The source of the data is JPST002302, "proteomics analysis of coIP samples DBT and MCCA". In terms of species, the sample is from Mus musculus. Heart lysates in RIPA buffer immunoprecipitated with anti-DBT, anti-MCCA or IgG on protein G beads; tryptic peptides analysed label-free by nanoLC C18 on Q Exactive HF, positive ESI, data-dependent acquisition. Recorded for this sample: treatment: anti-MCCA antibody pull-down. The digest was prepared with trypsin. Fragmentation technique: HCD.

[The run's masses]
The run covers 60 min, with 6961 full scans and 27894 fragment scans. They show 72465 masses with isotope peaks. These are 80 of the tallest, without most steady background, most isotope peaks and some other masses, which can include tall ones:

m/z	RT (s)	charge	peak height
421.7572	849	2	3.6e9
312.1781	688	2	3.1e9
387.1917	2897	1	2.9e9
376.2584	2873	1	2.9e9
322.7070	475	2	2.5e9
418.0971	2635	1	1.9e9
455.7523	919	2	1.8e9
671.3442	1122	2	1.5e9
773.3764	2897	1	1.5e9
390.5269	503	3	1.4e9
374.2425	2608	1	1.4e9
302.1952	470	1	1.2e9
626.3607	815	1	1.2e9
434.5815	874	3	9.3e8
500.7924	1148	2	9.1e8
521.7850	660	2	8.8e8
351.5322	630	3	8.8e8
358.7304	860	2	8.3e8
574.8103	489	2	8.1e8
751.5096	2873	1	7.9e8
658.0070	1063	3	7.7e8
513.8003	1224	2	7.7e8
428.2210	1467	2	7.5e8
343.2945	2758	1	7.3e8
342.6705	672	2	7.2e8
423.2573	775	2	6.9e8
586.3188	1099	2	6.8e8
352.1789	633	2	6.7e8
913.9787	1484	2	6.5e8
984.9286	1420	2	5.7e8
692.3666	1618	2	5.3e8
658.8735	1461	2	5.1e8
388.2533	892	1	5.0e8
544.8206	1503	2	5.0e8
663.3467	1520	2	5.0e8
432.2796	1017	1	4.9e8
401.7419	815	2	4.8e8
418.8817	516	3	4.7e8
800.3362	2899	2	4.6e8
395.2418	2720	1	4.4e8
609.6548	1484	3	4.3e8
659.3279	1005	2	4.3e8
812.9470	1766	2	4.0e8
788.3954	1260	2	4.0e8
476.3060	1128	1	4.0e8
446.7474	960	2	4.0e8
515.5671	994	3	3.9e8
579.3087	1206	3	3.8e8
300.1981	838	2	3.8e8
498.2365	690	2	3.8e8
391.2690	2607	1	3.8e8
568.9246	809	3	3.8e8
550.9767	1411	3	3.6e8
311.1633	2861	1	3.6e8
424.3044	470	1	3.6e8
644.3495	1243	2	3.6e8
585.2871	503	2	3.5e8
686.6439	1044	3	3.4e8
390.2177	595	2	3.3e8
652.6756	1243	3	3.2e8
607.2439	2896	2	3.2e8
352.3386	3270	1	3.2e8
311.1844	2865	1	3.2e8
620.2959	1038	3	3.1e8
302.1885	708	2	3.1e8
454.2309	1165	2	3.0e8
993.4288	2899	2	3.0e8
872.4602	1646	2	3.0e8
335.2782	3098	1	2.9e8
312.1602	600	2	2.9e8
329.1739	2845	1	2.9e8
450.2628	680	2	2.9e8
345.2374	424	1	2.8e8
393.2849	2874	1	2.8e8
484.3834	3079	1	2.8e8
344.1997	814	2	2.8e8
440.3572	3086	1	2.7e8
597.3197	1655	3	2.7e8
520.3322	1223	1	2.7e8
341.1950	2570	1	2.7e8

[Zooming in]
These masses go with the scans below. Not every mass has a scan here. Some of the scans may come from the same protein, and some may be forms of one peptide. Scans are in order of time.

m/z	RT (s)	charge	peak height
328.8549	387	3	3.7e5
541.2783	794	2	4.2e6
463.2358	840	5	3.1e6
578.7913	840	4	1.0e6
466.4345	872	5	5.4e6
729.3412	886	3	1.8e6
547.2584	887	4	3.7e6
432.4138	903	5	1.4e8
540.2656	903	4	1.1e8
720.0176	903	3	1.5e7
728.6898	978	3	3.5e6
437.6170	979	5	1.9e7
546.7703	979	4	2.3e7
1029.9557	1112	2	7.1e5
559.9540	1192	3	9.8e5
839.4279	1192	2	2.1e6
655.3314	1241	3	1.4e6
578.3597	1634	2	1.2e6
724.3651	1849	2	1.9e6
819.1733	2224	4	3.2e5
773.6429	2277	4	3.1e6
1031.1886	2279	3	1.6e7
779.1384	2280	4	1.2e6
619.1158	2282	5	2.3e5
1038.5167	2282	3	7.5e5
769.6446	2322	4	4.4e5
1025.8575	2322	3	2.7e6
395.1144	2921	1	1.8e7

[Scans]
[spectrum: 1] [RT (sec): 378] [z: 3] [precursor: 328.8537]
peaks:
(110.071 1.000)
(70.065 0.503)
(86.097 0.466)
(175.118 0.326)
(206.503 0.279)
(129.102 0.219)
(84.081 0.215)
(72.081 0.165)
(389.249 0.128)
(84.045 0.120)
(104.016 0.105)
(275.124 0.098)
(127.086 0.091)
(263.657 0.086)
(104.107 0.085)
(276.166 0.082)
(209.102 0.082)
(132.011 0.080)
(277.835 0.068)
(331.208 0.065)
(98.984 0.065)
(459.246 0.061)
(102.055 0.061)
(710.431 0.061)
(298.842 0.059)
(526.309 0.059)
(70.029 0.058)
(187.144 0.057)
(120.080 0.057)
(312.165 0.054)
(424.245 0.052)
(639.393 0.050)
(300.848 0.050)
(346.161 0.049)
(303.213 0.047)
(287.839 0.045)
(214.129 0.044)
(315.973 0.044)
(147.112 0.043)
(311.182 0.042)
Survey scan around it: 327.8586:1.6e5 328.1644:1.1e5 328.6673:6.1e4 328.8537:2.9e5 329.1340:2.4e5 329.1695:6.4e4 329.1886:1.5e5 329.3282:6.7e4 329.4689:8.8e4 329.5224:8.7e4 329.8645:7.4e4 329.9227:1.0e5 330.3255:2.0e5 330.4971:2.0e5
Peak labels: 86.097: Imm-L/I; 110.071: Imm-H; 175.118: y1; 209.102: internal-HA; 263.657: y4²⁺; 275.124: b2; 276.166: y2; 346.161: b3; 389.249: y3; 424.245: y7²⁺; 459.246: b4; 526.309: y4; 639.393: y5; 710.431: y6
Plausible peptides:
  HHALHLTR (prob. 0.99)
Source protein: Methylcrotonoyl-CoA carboxylase beta chain, mitochondrial (Mccc2, Q3ULD5)

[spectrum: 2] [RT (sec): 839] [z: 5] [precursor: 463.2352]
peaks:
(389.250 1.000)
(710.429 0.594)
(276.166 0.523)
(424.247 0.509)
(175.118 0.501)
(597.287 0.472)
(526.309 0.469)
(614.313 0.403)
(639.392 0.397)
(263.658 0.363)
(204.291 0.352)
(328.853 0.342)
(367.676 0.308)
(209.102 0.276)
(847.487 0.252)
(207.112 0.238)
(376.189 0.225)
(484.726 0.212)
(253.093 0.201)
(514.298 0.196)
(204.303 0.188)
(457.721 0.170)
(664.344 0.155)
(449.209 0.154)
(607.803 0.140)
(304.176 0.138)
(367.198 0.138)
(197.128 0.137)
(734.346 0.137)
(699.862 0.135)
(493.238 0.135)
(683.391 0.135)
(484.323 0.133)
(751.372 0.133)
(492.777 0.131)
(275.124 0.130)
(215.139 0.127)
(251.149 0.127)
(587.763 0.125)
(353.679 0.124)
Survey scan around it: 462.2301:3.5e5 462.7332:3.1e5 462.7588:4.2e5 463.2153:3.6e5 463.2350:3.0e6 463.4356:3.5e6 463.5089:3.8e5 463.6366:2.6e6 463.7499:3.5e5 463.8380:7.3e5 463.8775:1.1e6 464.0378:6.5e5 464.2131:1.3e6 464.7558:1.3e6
Compared with scan 1, this peptide measures about 1327.60 Da heavier. The peaks in common include scan 1's y1, y2, y3, y4, y4²⁺, y5, y6 and y7²⁺.
Peak labels: 175.118: y1; 197.128: internal-LT-H2O; 209.102: internal-HA; 215.139: internal-LT; 251.149: internal-LH; 253.093: internal-DH; 263.658: y4²⁺; 275.124: internal-HH; 276.166: y2; 328.853: y8³⁺; 367.198: y9³⁺; 367.676: b7-NH3²⁺; 376.189: b7²⁺; 389.250: y3; 424.247: y7²⁺; 449.209: b8-NH3²⁺; 457.721: b8²⁺; 484.726: b9-NH3²⁺; 492.777: y8²⁺; 493.238: b9²⁺; 526.309: y4; 597.287: b6-NH3; 607.803: y10²⁺; 614.313: b6; 639.392: y5; 664.344: y11²⁺; 699.862: y12²⁺; 710.429: y6; 734.346: b7-NH3; 751.372: b7; 847.487: y7
Plausible peptides:
  [Delta:H(2)C(2)]-KSGVTDHYALDDHHALHLTR (prob. 0.85)
Source protein: Methylcrotonoyl-CoA carboxylase beta chain, mitochondrial (Mccc2, Q3ULD5)

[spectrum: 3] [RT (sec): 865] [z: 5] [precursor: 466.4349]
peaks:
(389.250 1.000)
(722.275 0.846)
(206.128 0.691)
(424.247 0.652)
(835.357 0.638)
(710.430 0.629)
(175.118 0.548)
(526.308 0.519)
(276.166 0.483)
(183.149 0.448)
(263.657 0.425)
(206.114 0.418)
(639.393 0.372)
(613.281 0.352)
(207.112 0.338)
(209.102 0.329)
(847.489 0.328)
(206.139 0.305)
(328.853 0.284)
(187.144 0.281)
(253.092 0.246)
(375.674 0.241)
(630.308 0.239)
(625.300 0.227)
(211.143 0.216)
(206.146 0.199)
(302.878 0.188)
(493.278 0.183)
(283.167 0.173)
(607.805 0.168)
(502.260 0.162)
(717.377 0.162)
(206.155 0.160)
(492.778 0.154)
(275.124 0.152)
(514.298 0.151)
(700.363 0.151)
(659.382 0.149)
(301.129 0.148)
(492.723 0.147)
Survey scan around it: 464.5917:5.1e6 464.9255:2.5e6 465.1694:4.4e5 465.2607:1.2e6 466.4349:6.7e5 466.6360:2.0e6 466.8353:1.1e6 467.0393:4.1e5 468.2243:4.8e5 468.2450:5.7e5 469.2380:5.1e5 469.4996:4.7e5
Against scan 2, the neutral mass is about 16.00 Da heavier. The peaks in common include that scan's y4²⁺, y5, y6, y7, y7²⁺, y8²⁺, y8³⁺ and y10²⁺. Moved by the same mass: scan 2's b6 to 630.308.
Peak labels: 175.118: y1; 209.102: internal-HA; 253.092: internal-DH; 263.657: y4²⁺; 275.124: internal-HH; 276.166: y2; 283.167: y7³⁺; 301.129: internal-HY; 328.853: y8³⁺; 375.674: b7-NH3²⁺; 389.250: y3; 424.247: y7²⁺; 492.723: b9-NH3²⁺; 492.778: y8²⁺; 493.278: y8²⁺ isotope; 526.308: y4; 607.805: y10²⁺; 613.281: b6-NH3; 630.308: b6; 639.393: y5; 710.430: y6; 847.489: y7
Plausible peptides:
  [Acetyl]-KSGVTDHYALDDHHALHLTR (prob. 0.85)
Source protein: Methylcrotonoyl-CoA carboxylase beta chain, mitochondrial (Mccc2, Q3ULD5)

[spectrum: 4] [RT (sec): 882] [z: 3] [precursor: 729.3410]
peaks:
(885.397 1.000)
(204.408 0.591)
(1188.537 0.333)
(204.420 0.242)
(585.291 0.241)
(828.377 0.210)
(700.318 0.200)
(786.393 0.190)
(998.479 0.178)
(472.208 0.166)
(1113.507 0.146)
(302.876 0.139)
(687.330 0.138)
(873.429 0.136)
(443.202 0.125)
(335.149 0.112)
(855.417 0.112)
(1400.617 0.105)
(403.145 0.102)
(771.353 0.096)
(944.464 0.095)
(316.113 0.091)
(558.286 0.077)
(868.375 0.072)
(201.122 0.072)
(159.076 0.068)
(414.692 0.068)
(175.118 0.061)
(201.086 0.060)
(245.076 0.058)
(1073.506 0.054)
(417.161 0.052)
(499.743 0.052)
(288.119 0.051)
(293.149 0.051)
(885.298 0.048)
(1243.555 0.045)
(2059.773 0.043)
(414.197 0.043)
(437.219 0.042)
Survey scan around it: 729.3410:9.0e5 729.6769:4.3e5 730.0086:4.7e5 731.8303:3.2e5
Peak labels: 159.076: internal-TG; 175.118: y1; 201.086: internal-AE; 245.076: internal-ED; 288.119: internal-TGE; 293.149: y4²⁺; 316.113: internal-GEE; 335.149: y2; 403.145: internal-SAED; 414.692: y7²⁺; 417.161: internal-TGEE; 437.219: b9²⁺; 443.202: y8²⁺; 472.208: y3; 499.743: y9²⁺; 558.286: b6; 585.291: y4; 687.330: b7; 700.318: y5; 771.353: y6; 786.393: b8; 828.377: y7; 855.417: b9-H2O; 868.375: y8-NH3; 873.429: b9; 885.397: y8; 944.464: b10; 998.479: y9; 1073.506: b11; 1113.507: y10; 1188.537: b12; 1400.617: y13
Plausible peptides:
  KAATGEEVSAEDLGGADLHC[Carbamidomethyl]R (prob. 0.99)
Source protein: Methylcrotonoyl-CoA carboxylase beta chain, mitochondrial (Mccc2, Q3ULD5)

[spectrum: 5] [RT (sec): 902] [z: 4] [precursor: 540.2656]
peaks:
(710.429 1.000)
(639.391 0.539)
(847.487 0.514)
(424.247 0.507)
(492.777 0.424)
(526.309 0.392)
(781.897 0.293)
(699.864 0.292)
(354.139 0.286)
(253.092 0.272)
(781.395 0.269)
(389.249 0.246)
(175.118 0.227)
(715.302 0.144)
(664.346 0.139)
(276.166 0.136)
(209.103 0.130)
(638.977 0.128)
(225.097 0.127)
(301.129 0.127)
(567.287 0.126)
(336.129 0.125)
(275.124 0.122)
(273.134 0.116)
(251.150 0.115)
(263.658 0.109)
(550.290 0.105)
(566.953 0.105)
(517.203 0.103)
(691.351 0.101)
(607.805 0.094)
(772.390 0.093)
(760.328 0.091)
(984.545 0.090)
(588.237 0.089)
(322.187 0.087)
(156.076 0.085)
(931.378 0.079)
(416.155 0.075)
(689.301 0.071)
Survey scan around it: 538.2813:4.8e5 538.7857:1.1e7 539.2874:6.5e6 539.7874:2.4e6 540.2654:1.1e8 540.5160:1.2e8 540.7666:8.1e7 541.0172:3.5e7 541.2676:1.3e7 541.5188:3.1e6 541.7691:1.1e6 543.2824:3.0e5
Compared with scan 1, this peptide measures about 1173.49 Da heavier. Recurring here: scan 1's y1, y2, y3, y4, y4²⁺, y5, y6 and y7²⁺.
Peak labels: 175.118: y1; 209.103: internal-HA; 225.097: internal-DH-CO; 251.150: internal-LH; 253.092: internal-DH; 263.658: y4²⁺; 273.134: internal-HY-CO; 275.124: internal-HH; 276.166: y2; 301.129: internal-HY; 322.187: internal-HAL; 336.129: internal-TDH-H2O; 354.139: internal-TDH; 389.249: y3; 416.155: internal-DHY; 424.247: y7²⁺; 492.777: y8²⁺; 517.203: internal-TDHY; 526.309: y4; 550.290: y9²⁺; 566.953: y14³⁺; 567.287: y14³⁺ isotope; 607.805: y10²⁺; 638.977: y16³⁺; 639.391: y5; 664.346: y11²⁺; 691.351: y12-NH3²⁺; 699.864: y12²⁺; 710.429: y6; 760.328: b7; 772.390: y13-H2O²⁺; 781.395: y13²⁺; 781.897: y13²⁺ isotope; 847.487: y7; 984.545: y8
Plausible peptides:
  SGVTDHYALDDHHALHLTR (prob. 0.99)
Source protein: Methylcrotonoyl-CoA carboxylase beta chain, mitochondrial (Mccc2, Q3ULD5)

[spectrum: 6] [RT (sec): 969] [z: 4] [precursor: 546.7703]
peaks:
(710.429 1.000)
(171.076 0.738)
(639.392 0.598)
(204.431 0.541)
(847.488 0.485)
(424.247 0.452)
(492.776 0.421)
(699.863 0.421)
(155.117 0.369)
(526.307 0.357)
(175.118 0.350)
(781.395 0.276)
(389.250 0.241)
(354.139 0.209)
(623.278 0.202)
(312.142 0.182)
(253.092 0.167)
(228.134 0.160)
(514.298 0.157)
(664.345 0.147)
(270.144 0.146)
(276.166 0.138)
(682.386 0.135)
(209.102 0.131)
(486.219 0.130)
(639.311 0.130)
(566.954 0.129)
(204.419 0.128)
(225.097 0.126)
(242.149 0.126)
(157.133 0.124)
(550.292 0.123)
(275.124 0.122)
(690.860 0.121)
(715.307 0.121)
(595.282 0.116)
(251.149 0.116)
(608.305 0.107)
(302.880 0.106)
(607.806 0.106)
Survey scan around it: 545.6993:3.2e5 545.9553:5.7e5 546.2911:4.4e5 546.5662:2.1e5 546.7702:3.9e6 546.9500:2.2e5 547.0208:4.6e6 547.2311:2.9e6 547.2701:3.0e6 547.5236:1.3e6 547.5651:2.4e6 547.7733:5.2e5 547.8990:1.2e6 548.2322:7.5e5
Compared with scan 5, this peptide measures about 26.02 Da heavier. Recurring here: scan 5's y7²⁺, y8²⁺, y9²⁺, y10²⁺, y11²⁺, y12²⁺, y13²⁺ and y14³⁺.
Peak labels: 171.076: b2; 175.118: y1; 209.102: internal-HA; 225.097: internal-DH-CO; 242.149: a3; 251.149: internal-LH; 253.092: internal-DH; 270.144: b3; 275.124: internal-HH; 276.166: y2; 312.142: b6²⁺; 354.139: internal-TDH; 389.250: y3; 424.247: y7²⁺; 486.219: b5; 492.776: y8²⁺; 526.307: y4; 550.292: y9²⁺; 566.954: y14³⁺; 595.282: a6; 607.806: y10²⁺; 608.305: y10²⁺ isotope; 623.278: b6; 639.392: y5; 664.345: y11²⁺; 690.860: y12-H2O²⁺; 699.863: y12²⁺; 710.429: y6; 781.395: y13²⁺; 847.488: y7
Plausible peptides:
  [Delta:H(2)C(2)]-SGVTDHYALDDHHALHLTR (prob. 0.85)
Source protein: Methylcrotonoyl-CoA carboxylase beta chain, mitochondrial (Mccc2, Q3ULD5)

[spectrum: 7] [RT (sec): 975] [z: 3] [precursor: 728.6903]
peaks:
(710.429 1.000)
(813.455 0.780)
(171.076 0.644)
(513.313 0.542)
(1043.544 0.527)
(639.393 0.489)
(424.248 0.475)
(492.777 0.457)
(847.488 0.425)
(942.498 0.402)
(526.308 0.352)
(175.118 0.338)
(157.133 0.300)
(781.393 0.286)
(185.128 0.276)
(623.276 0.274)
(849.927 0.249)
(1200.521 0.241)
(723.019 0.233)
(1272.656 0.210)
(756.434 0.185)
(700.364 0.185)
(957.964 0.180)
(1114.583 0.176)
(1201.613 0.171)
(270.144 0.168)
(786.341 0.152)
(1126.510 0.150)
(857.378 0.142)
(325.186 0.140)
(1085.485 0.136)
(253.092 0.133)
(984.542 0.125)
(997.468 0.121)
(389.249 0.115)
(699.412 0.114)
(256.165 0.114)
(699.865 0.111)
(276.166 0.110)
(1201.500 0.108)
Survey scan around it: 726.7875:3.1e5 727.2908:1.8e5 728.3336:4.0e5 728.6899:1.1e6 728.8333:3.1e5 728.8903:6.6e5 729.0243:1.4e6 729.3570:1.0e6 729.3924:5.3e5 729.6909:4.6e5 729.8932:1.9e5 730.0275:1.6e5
The same neutral mass as scan 6, at another charge and at about the same time. Shared peaks include that scan's y4, y5, y6, y7, y7²⁺, y8²⁺, y12²⁺ and y13²⁺.
Peak labels: 157.133: internal-AL-CO; 171.076: b2; 175.118: y1; 185.128: internal-AL; 253.092: internal-DH; 270.144: b3; 276.166: y2; 389.249: y3; 424.248: y7²⁺; 492.777: y8²⁺; 526.308: y4; 623.276: b6; 639.393: y5; 699.865: y12²⁺; 700.364: y12²⁺ isotope; 710.429: y6; 723.019: p-NH3³⁺; 781.393: y13²⁺; 786.341: b7; 847.488: y7; 849.927: y14²⁺; 857.378: b8; 957.964: y16²⁺; 984.542: y8; 1085.485: b10; 1200.521: b11
Plausible peptides:
  [Delta:H(2)C(2)]-SGVTDHYALDDHHALHLTR (prob. 0.85)
Source protein: Methylcrotonoyl-CoA carboxylase beta chain, mitochondrial (Mccc2, Q3ULD5)

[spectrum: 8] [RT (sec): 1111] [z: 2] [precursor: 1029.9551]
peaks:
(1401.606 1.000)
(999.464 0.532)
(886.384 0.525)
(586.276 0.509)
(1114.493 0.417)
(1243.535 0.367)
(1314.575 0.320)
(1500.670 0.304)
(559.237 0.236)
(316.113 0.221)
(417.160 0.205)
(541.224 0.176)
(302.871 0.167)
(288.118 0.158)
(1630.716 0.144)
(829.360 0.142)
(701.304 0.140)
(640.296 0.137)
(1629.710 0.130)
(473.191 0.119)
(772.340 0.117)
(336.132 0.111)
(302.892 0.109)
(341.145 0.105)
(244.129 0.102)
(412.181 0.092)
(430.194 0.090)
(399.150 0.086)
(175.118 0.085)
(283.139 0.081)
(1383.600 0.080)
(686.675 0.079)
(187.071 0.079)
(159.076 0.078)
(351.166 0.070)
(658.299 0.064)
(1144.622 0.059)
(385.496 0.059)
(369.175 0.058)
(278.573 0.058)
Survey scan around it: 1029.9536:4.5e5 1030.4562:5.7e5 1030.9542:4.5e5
Peak labels: 159.076: y1-NH3; 187.071: internal-GE; 244.129: b3; 283.139: b4-H2O; 288.118: internal-TGE; 316.113: internal-GEE; 336.132: y2; 412.181: b5-H2O; 417.160: internal-TGEE; 430.194: b5; 473.191: y3; 541.224: b6-H2O; 559.237: b6; 586.276: y4; 640.296: b7-H2O; 658.299: b7; 701.304: y5; 772.340: y6; 829.360: y7; 886.384: y8; 999.464: y9; 1114.493: y10; 1243.535: y11; 1314.575: y12; 1383.600: y13-H2O; 1401.606: y13; 1500.670: y14; 1629.710: y15; 1630.716: y15 isotope
Plausible peptides:
  AATGEEVSAEDLGGADLHC[Carbamidomethyl]R[Deamidated] (prob. 0.80)
Source protein: Methylcrotonoyl-CoA carboxylase beta chain, mitochondrial (Mccc2, Q3ULD5), if the peptide is right

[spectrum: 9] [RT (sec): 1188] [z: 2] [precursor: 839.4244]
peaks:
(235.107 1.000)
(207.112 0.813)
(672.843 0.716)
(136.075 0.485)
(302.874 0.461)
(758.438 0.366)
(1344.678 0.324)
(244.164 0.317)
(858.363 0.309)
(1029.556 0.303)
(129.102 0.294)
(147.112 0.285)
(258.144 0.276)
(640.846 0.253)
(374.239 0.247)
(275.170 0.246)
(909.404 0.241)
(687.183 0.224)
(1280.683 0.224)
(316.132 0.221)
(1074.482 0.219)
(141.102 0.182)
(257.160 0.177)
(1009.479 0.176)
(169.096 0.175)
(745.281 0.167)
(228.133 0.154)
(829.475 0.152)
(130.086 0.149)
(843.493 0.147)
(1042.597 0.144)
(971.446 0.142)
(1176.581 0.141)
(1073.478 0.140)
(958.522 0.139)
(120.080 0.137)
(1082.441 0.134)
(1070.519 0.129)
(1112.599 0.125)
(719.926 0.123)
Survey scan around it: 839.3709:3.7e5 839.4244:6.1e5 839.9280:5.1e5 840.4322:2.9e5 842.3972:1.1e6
Peak labels: 129.102: y1-H2O; 130.086: y1-NH3; 136.075: Imm-Y; 141.102: internal-PA-CO; 147.112: y1; 169.096: internal-PA; 207.112: a2; 228.133: internal-NI; 235.107: b2; 257.160: y2-H2O; 258.144: y2-NH3; 275.170: y2; 316.132: internal-PAM[Oxidation]; 374.239: y3; 640.846: y12-CH4SO²⁺; 672.843: y12²⁺; 843.493: y7; 958.522: y8; 1029.556: y9; 1112.599: y10-CH4SO; 1176.581: y10; 1280.683: y12-CH4SO; 1344.678: y12
Plausible peptides:
  AYVPAM[Oxidation]ADENIIVQK (prob. 0.99)
Source protein: Methylcrotonoyl-CoA carboxylase beta chain, mitochondrial (Mccc2, Q3ULD5)

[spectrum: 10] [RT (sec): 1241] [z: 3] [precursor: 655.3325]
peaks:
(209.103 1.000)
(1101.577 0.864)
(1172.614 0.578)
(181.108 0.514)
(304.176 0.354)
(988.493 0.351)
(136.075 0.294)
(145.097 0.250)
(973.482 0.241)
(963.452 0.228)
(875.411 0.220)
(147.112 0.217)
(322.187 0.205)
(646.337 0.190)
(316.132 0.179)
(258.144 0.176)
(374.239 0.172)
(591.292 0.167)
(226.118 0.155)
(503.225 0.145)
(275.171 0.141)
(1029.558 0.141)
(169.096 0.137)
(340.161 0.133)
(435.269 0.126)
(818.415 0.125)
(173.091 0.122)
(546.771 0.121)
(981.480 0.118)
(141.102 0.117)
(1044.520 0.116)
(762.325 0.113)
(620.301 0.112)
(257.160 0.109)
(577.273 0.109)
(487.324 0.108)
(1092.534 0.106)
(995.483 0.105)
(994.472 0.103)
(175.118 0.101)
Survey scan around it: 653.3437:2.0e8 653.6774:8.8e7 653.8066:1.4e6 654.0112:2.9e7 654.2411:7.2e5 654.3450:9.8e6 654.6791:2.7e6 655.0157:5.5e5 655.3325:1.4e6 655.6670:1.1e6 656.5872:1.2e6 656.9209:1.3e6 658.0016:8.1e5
Compared with scan 9, this peptide measures about 286.14 Da heavier. Shared peaks include scan 9's y1, y2, y3 and y9.
Peak labels: 136.075: Imm-Y; 145.097: a2; 147.112: y1; 173.091: b2; 257.160: y2-H2O; 258.144: y2-NH3; 275.171: y2; 316.132: internal-PAM[Oxidation]; 340.161: b5-H2O; 374.239: y3; 487.324: y4; 503.225: b6-H2O; 620.301: b7; 1029.558: y9
Plausible peptides:
  TAGGAYVPAM[Oxidation]ADENIIVQK (prob. 0.80)
  TAGGAYVP[Oxidation]AMADENIIVQK (prob. 0.10)
Source protein: Methylcrotonoyl-CoA carboxylase beta chain, mitochondrial (Mccc2, Q3ULD5)

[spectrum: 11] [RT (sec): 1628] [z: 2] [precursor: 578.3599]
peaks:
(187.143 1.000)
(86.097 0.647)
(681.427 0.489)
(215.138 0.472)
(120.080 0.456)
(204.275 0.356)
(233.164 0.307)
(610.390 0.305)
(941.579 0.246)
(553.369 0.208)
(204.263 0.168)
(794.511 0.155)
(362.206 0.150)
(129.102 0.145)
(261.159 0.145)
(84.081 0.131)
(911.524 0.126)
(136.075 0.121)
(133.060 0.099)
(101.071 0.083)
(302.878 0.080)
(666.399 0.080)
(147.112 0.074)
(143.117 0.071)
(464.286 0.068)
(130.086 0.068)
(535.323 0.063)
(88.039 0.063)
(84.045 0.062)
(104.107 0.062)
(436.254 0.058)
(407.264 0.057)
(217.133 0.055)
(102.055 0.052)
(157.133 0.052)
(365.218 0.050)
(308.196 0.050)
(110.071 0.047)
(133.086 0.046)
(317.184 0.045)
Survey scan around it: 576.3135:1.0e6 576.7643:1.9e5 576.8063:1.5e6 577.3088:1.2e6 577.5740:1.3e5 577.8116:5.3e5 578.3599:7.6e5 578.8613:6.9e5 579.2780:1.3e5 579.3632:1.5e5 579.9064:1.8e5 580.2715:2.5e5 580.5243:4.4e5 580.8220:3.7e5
Peak labels: 84.081: Imm-K-NH3; 86.097: Imm-L/I; 120.080: Imm-F; 129.102: y1-H2O; 130.086: y1-NH3; 147.112: y1; 187.143: a2; 215.138: b2; 233.164: internal-IF-CO; 261.159: internal-IF; 308.196: internal-PPL; 362.206: b3; 365.218: internal-GPPL; 407.264: internal-PPLV; 553.369: y5; 610.390: y6; 681.427: y7; 794.511: y8; 941.579: y9
Plausible peptides:
  TIFLAGPPLVK (prob. 0.99)
Source protein: Methylcrotonoyl-CoA carboxylase beta chain, mitochondrial (Mccc2, Q3ULD5)

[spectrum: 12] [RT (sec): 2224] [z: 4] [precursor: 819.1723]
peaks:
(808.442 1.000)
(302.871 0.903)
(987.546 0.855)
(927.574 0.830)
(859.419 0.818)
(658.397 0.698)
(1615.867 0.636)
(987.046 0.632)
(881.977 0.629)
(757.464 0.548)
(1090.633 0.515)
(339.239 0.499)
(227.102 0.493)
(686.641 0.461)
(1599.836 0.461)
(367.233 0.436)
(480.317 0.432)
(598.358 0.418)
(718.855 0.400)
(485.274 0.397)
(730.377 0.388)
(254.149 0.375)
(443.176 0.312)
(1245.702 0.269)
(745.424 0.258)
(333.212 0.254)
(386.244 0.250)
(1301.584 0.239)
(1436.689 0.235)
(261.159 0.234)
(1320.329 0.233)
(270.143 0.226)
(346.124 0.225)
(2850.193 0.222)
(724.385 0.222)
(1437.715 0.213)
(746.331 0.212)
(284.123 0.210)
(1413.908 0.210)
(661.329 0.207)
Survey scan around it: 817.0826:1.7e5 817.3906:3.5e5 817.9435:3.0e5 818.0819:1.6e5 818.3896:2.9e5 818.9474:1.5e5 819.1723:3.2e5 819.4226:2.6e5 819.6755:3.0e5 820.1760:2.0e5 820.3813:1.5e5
Peak labels: no assignments
Plausible peptides: none found

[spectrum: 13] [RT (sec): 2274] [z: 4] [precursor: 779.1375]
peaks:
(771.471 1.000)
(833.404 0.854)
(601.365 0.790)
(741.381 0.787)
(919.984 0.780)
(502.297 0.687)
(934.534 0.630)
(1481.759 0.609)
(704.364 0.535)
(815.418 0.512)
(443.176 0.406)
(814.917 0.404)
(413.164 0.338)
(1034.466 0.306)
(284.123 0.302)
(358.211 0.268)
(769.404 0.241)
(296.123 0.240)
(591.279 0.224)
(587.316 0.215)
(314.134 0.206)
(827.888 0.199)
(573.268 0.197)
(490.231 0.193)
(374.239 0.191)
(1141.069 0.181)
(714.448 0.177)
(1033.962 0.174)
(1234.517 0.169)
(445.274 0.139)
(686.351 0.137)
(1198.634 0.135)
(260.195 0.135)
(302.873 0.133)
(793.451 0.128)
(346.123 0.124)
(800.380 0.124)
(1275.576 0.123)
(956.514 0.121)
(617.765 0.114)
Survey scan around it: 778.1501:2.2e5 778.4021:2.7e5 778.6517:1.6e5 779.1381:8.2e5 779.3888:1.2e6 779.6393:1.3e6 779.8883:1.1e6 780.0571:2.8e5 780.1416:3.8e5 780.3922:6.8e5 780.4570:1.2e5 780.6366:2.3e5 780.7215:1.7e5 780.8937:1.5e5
Peak labels: 260.195: y2; 284.123: internal-PAD; 296.123: internal-EPS-H2O; 314.134: internal-EPS; 346.123: internal-SEE; 358.211: internal-PLF; 374.239: y3; 443.176: internal-EPSE; 445.274: y4; 490.231: b4; 502.297: y5; 573.268: b5-H2O; 591.279: b5; 601.365: y6; 686.351: b6-H2O; 704.364: b6; 714.448: y7; 741.381: y14²⁺; 769.404: b7-CH4SO; 771.471: y8; 814.917: y15²⁺; 815.418: y15²⁺ isotope; 833.404: b7; 919.984: y17²⁺; 934.534: y9; 1033.962: b18²⁺; 1034.466: b18²⁺ isotope; 1141.069: y21²⁺; 1198.634: y11; 1275.576: b11; 1481.759: y14
Plausible peptides:
  KM[Oxidation]DVTIEPSEEPLFPADELYGIVGANLK with a sodium ion in place of a proton (+21.982 Da); the site is not settled (prob. 0.90)
Source protein: Methylcrotonoyl-CoA carboxylase beta chain, mitochondrial (Mccc2, Q3ULD5)

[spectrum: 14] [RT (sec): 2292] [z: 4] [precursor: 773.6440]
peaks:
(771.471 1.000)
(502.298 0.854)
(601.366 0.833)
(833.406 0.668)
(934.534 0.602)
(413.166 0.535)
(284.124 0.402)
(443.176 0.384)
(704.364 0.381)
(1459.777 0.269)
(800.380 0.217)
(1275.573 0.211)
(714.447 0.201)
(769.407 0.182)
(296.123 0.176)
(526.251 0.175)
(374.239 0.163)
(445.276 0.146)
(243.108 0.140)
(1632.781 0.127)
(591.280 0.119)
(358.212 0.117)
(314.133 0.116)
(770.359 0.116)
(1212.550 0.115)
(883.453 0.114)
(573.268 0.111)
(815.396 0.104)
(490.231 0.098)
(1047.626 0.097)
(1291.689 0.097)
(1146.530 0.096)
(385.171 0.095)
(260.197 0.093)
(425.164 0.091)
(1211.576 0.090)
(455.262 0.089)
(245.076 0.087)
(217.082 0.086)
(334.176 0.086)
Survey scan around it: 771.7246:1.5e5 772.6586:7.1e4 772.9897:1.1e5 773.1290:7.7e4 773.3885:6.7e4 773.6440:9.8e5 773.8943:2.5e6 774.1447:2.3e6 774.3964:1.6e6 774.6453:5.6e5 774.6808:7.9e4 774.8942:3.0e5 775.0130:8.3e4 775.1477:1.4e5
Compared with scan 13, this peptide measures about 21.97 Da lighter. Shared peaks include that scan's y2, y3, y4, y5, y6, y7, y8 and y9. Moved by the same mass: scan 13's y14 to 1459.777.
Peak labels: 217.082: internal-SE; 243.108: internal-GAN; 245.076: internal-DE; 260.197: y2; 284.124: internal-PAD; 296.123: internal-EPS-H2O; 314.133: internal-EPS; 334.176: internal-LYG; 358.212: internal-PLF; 374.239: y3; 413.166: internal-PADE; 443.176: internal-EPSE; 445.276: y4; 455.262: internal-PLFP; 490.231: b4; 502.298: y5; 526.251: internal-PADEL; 573.268: b5-H2O; 591.280: b5; 601.366: y6; 704.364: b6; 714.447: y7; 769.407: b7-CH4SO; 771.471: y8; 815.396: b7-H2O; 833.406: b7; 934.534: y9; 1047.626: y10; 1146.530: b10; 1211.576: b11-CH4SO; 1275.573: b11; 1291.689: y12; 1459.777: y14; 1632.781: b14
Plausible peptides:
  KM[Oxidation]DVTIEPSEEPLFPADELYGIVGANLK (prob. 0.99)
Source protein: Methylcrotonoyl-CoA carboxylase beta chain, mitochondrial (Mccc2, Q3ULD5)

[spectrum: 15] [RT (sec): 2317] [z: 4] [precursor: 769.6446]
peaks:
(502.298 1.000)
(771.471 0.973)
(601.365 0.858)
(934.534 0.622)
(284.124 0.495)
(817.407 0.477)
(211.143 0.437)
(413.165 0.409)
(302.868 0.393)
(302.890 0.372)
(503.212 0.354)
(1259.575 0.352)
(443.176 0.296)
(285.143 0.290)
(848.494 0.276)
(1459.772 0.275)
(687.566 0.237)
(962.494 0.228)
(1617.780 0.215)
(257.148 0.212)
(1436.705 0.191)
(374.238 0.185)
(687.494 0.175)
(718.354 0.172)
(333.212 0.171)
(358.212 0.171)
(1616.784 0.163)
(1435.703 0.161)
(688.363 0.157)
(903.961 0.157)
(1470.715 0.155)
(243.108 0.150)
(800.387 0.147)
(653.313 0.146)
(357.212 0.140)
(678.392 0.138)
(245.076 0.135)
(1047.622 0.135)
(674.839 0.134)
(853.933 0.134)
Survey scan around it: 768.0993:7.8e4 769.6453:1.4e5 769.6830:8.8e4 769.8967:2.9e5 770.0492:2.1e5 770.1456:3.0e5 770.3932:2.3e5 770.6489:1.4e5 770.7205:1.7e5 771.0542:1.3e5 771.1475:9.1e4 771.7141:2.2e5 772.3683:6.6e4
Relative to scan 14, this peptide measures about 16.00 Da lighter. The peaks in common include that scan's y3, y5, y6, y8, y9, y10 and y14. Moved by the same mass: that scan's b6 to 688.363, b7 to 817.407, b11 to 1259.575, b14 to 1616.784.
Peak labels: 211.143: internal-PL; 243.108: internal-GAN; 245.076: internal-DE; 284.124: internal-PAD; 357.212: y3-NH3; 358.212: internal-PLF; 374.238: y3; 413.165: internal-PADE; 443.176: internal-EPSE; 502.298: y5; 601.365: y6; 653.313: internal-PSEEPL; 688.363: b6; 771.471: y8; 800.387: b7-NH3; 817.407: b7; 934.534: y9; 1047.622: y10; 1259.575: b11; 1459.772: y14; 1616.784: b14; 1617.780: b14 isotope
Plausible peptides:
  KMDVTIEPSEEPLFPADELYGIVGANLK (prob. 0.90)
Source protein: Methylcrotonoyl-CoA carboxylase beta chain, mitochondrial (Mccc2, Q3ULD5)

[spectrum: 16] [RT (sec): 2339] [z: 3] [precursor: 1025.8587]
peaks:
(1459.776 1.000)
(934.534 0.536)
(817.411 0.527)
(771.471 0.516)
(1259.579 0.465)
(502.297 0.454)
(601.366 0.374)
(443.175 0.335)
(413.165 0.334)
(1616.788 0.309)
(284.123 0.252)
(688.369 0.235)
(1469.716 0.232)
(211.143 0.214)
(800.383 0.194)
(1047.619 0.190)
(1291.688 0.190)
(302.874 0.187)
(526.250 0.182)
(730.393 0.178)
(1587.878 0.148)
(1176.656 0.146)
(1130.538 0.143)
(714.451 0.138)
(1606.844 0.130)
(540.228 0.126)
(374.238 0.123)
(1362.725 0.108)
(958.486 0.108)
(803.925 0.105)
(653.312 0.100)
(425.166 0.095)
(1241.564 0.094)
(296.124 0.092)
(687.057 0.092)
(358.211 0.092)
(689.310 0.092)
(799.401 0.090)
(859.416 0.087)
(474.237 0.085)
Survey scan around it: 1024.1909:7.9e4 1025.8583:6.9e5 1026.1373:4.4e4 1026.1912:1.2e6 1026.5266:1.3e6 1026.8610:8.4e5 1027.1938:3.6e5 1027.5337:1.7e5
Same neutral mass as scan 15, in a different charge state and at about the same time. The peaks in common include that scan's b14, y3, y5, y6, y8, y9, y10 and y14.
Peak labels: 211.143: internal-PL; 284.123: internal-PAD; 358.211: internal-PLF; 374.238: y3; 413.165: internal-PADE; 443.175: internal-EPSE; 474.237: b4; 502.297: y5; 526.250: internal-PADEL; 540.228: internal-PSEEP; 601.366: y6; 653.312: internal-PSEEPL; 688.369: b6; 689.310: internal-PADELY; 714.451: y7; 730.393: y14²⁺; 771.471: y8; 799.401: b7-H2O; 800.383: b7-NH3; 803.925: y15²⁺; 817.411: b7; 934.534: y9; 1047.619: y10; 1130.538: b10; 1176.656: y11; 1241.564: b11-H2O; 1259.579: b11; 1291.688: y12; 1362.725: y13; 1459.776: y14; 1469.716: b13; 1606.844: y15; 1616.788: b14
Plausible peptides:
  KMDVTIEPSEEPLFPADELYGIVGANLK (prob. 0.99)
Source protein: Methylcrotonoyl-CoA carboxylase beta chain, mitochondrial (Mccc2, Q3ULD5)

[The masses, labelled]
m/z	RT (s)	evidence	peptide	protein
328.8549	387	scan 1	HHALHLTR	Mccc2
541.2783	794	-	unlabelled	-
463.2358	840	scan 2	[Delta:H(2)C(2)]-KSGVTDHYALDDHHALHLTR	Mccc2
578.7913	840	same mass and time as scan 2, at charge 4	[Delta:H(2)C(2)]-KSGVTDHYALDDHHALHLTR	Mccc2
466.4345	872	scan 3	[Acetyl]-KSGVTDHYALDDHHALHLTR	Mccc2
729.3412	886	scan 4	KAATGEEVSAEDLGGADLHC[Carbamidomethyl]R	Mccc2
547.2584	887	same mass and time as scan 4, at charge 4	KAATGEEVSAEDLGGADLHC[Carbamidomethyl]R	Mccc2
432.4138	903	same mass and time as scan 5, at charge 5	SGVTDHYALDDHHALHLTR	Mccc2
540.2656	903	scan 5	SGVTDHYALDDHHALHLTR	Mccc2
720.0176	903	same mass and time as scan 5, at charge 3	SGVTDHYALDDHHALHLTR	Mccc2
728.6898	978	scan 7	[Delta:H(2)C(2)]-SGVTDHYALDDHHALHLTR	Mccc2
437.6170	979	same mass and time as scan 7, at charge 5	[Delta:H(2)C(2)]-SGVTDHYALDDHHALHLTR	Mccc2
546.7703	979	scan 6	[Delta:H(2)C(2)]-SGVTDHYALDDHHALHLTR	Mccc2
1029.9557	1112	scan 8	AATGEEVSAEDLGGADLHC[Carbamidomethyl]R[Deamidated] (uncertain)	Mccc2, if the peptide is right
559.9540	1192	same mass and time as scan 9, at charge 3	AYVPAM[Oxidation]ADENIIVQK	Mccc2
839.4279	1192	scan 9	AYVPAM[Oxidation]ADENIIVQK	Mccc2
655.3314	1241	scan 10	TAGGAYVPAM[Oxidation]ADENIIVQK (site uncertain)	Mccc2
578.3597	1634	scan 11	TIFLAGPPLVK	Mccc2
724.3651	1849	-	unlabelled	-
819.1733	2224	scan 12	unlabelled	-
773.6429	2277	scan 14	KM[Oxidation]DVTIEPSEEPLFPADELYGIVGANLK	Mccc2
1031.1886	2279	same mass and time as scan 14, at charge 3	KM[Oxidation]DVTIEPSEEPLFPADELYGIVGANLK	Mccc2
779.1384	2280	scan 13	KM[Oxidation]DVTIEPSEEPLFPADELYGIVGANLK with a sodium ion in place of a proton (+21.982 Da); the site is not settled	Mccc2
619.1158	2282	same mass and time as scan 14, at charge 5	KM[Oxidation]DVTIEPSEEPLFPADELYGIVGANLK	Mccc2
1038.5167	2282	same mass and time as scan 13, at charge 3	KM[Oxidation]DVTIEPSEEPLFPADELYGIVGANLK plus a sodium ion in place of a proton (+21.982 Da), site not determined	Mccc2
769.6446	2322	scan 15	KMDVTIEPSEEPLFPADELYGIVGANLK	Mccc2
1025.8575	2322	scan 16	KMDVTIEPSEEPLFPADELYGIVGANLK	Mccc2
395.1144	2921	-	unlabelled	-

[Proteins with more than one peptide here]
- Scans 1, 2, 3, 4, 5, 6, 7, 9, 10, 11, 13, 14, 15 and 16: 8 peptides of Methylcrotonoyl-CoA carboxylase beta chain, mitochondrial (Mccc2, Q3ULD5). These scans cover residues 217-235, 238-288 and 299-326 of its 563 residues. Scan 8 may belong here too.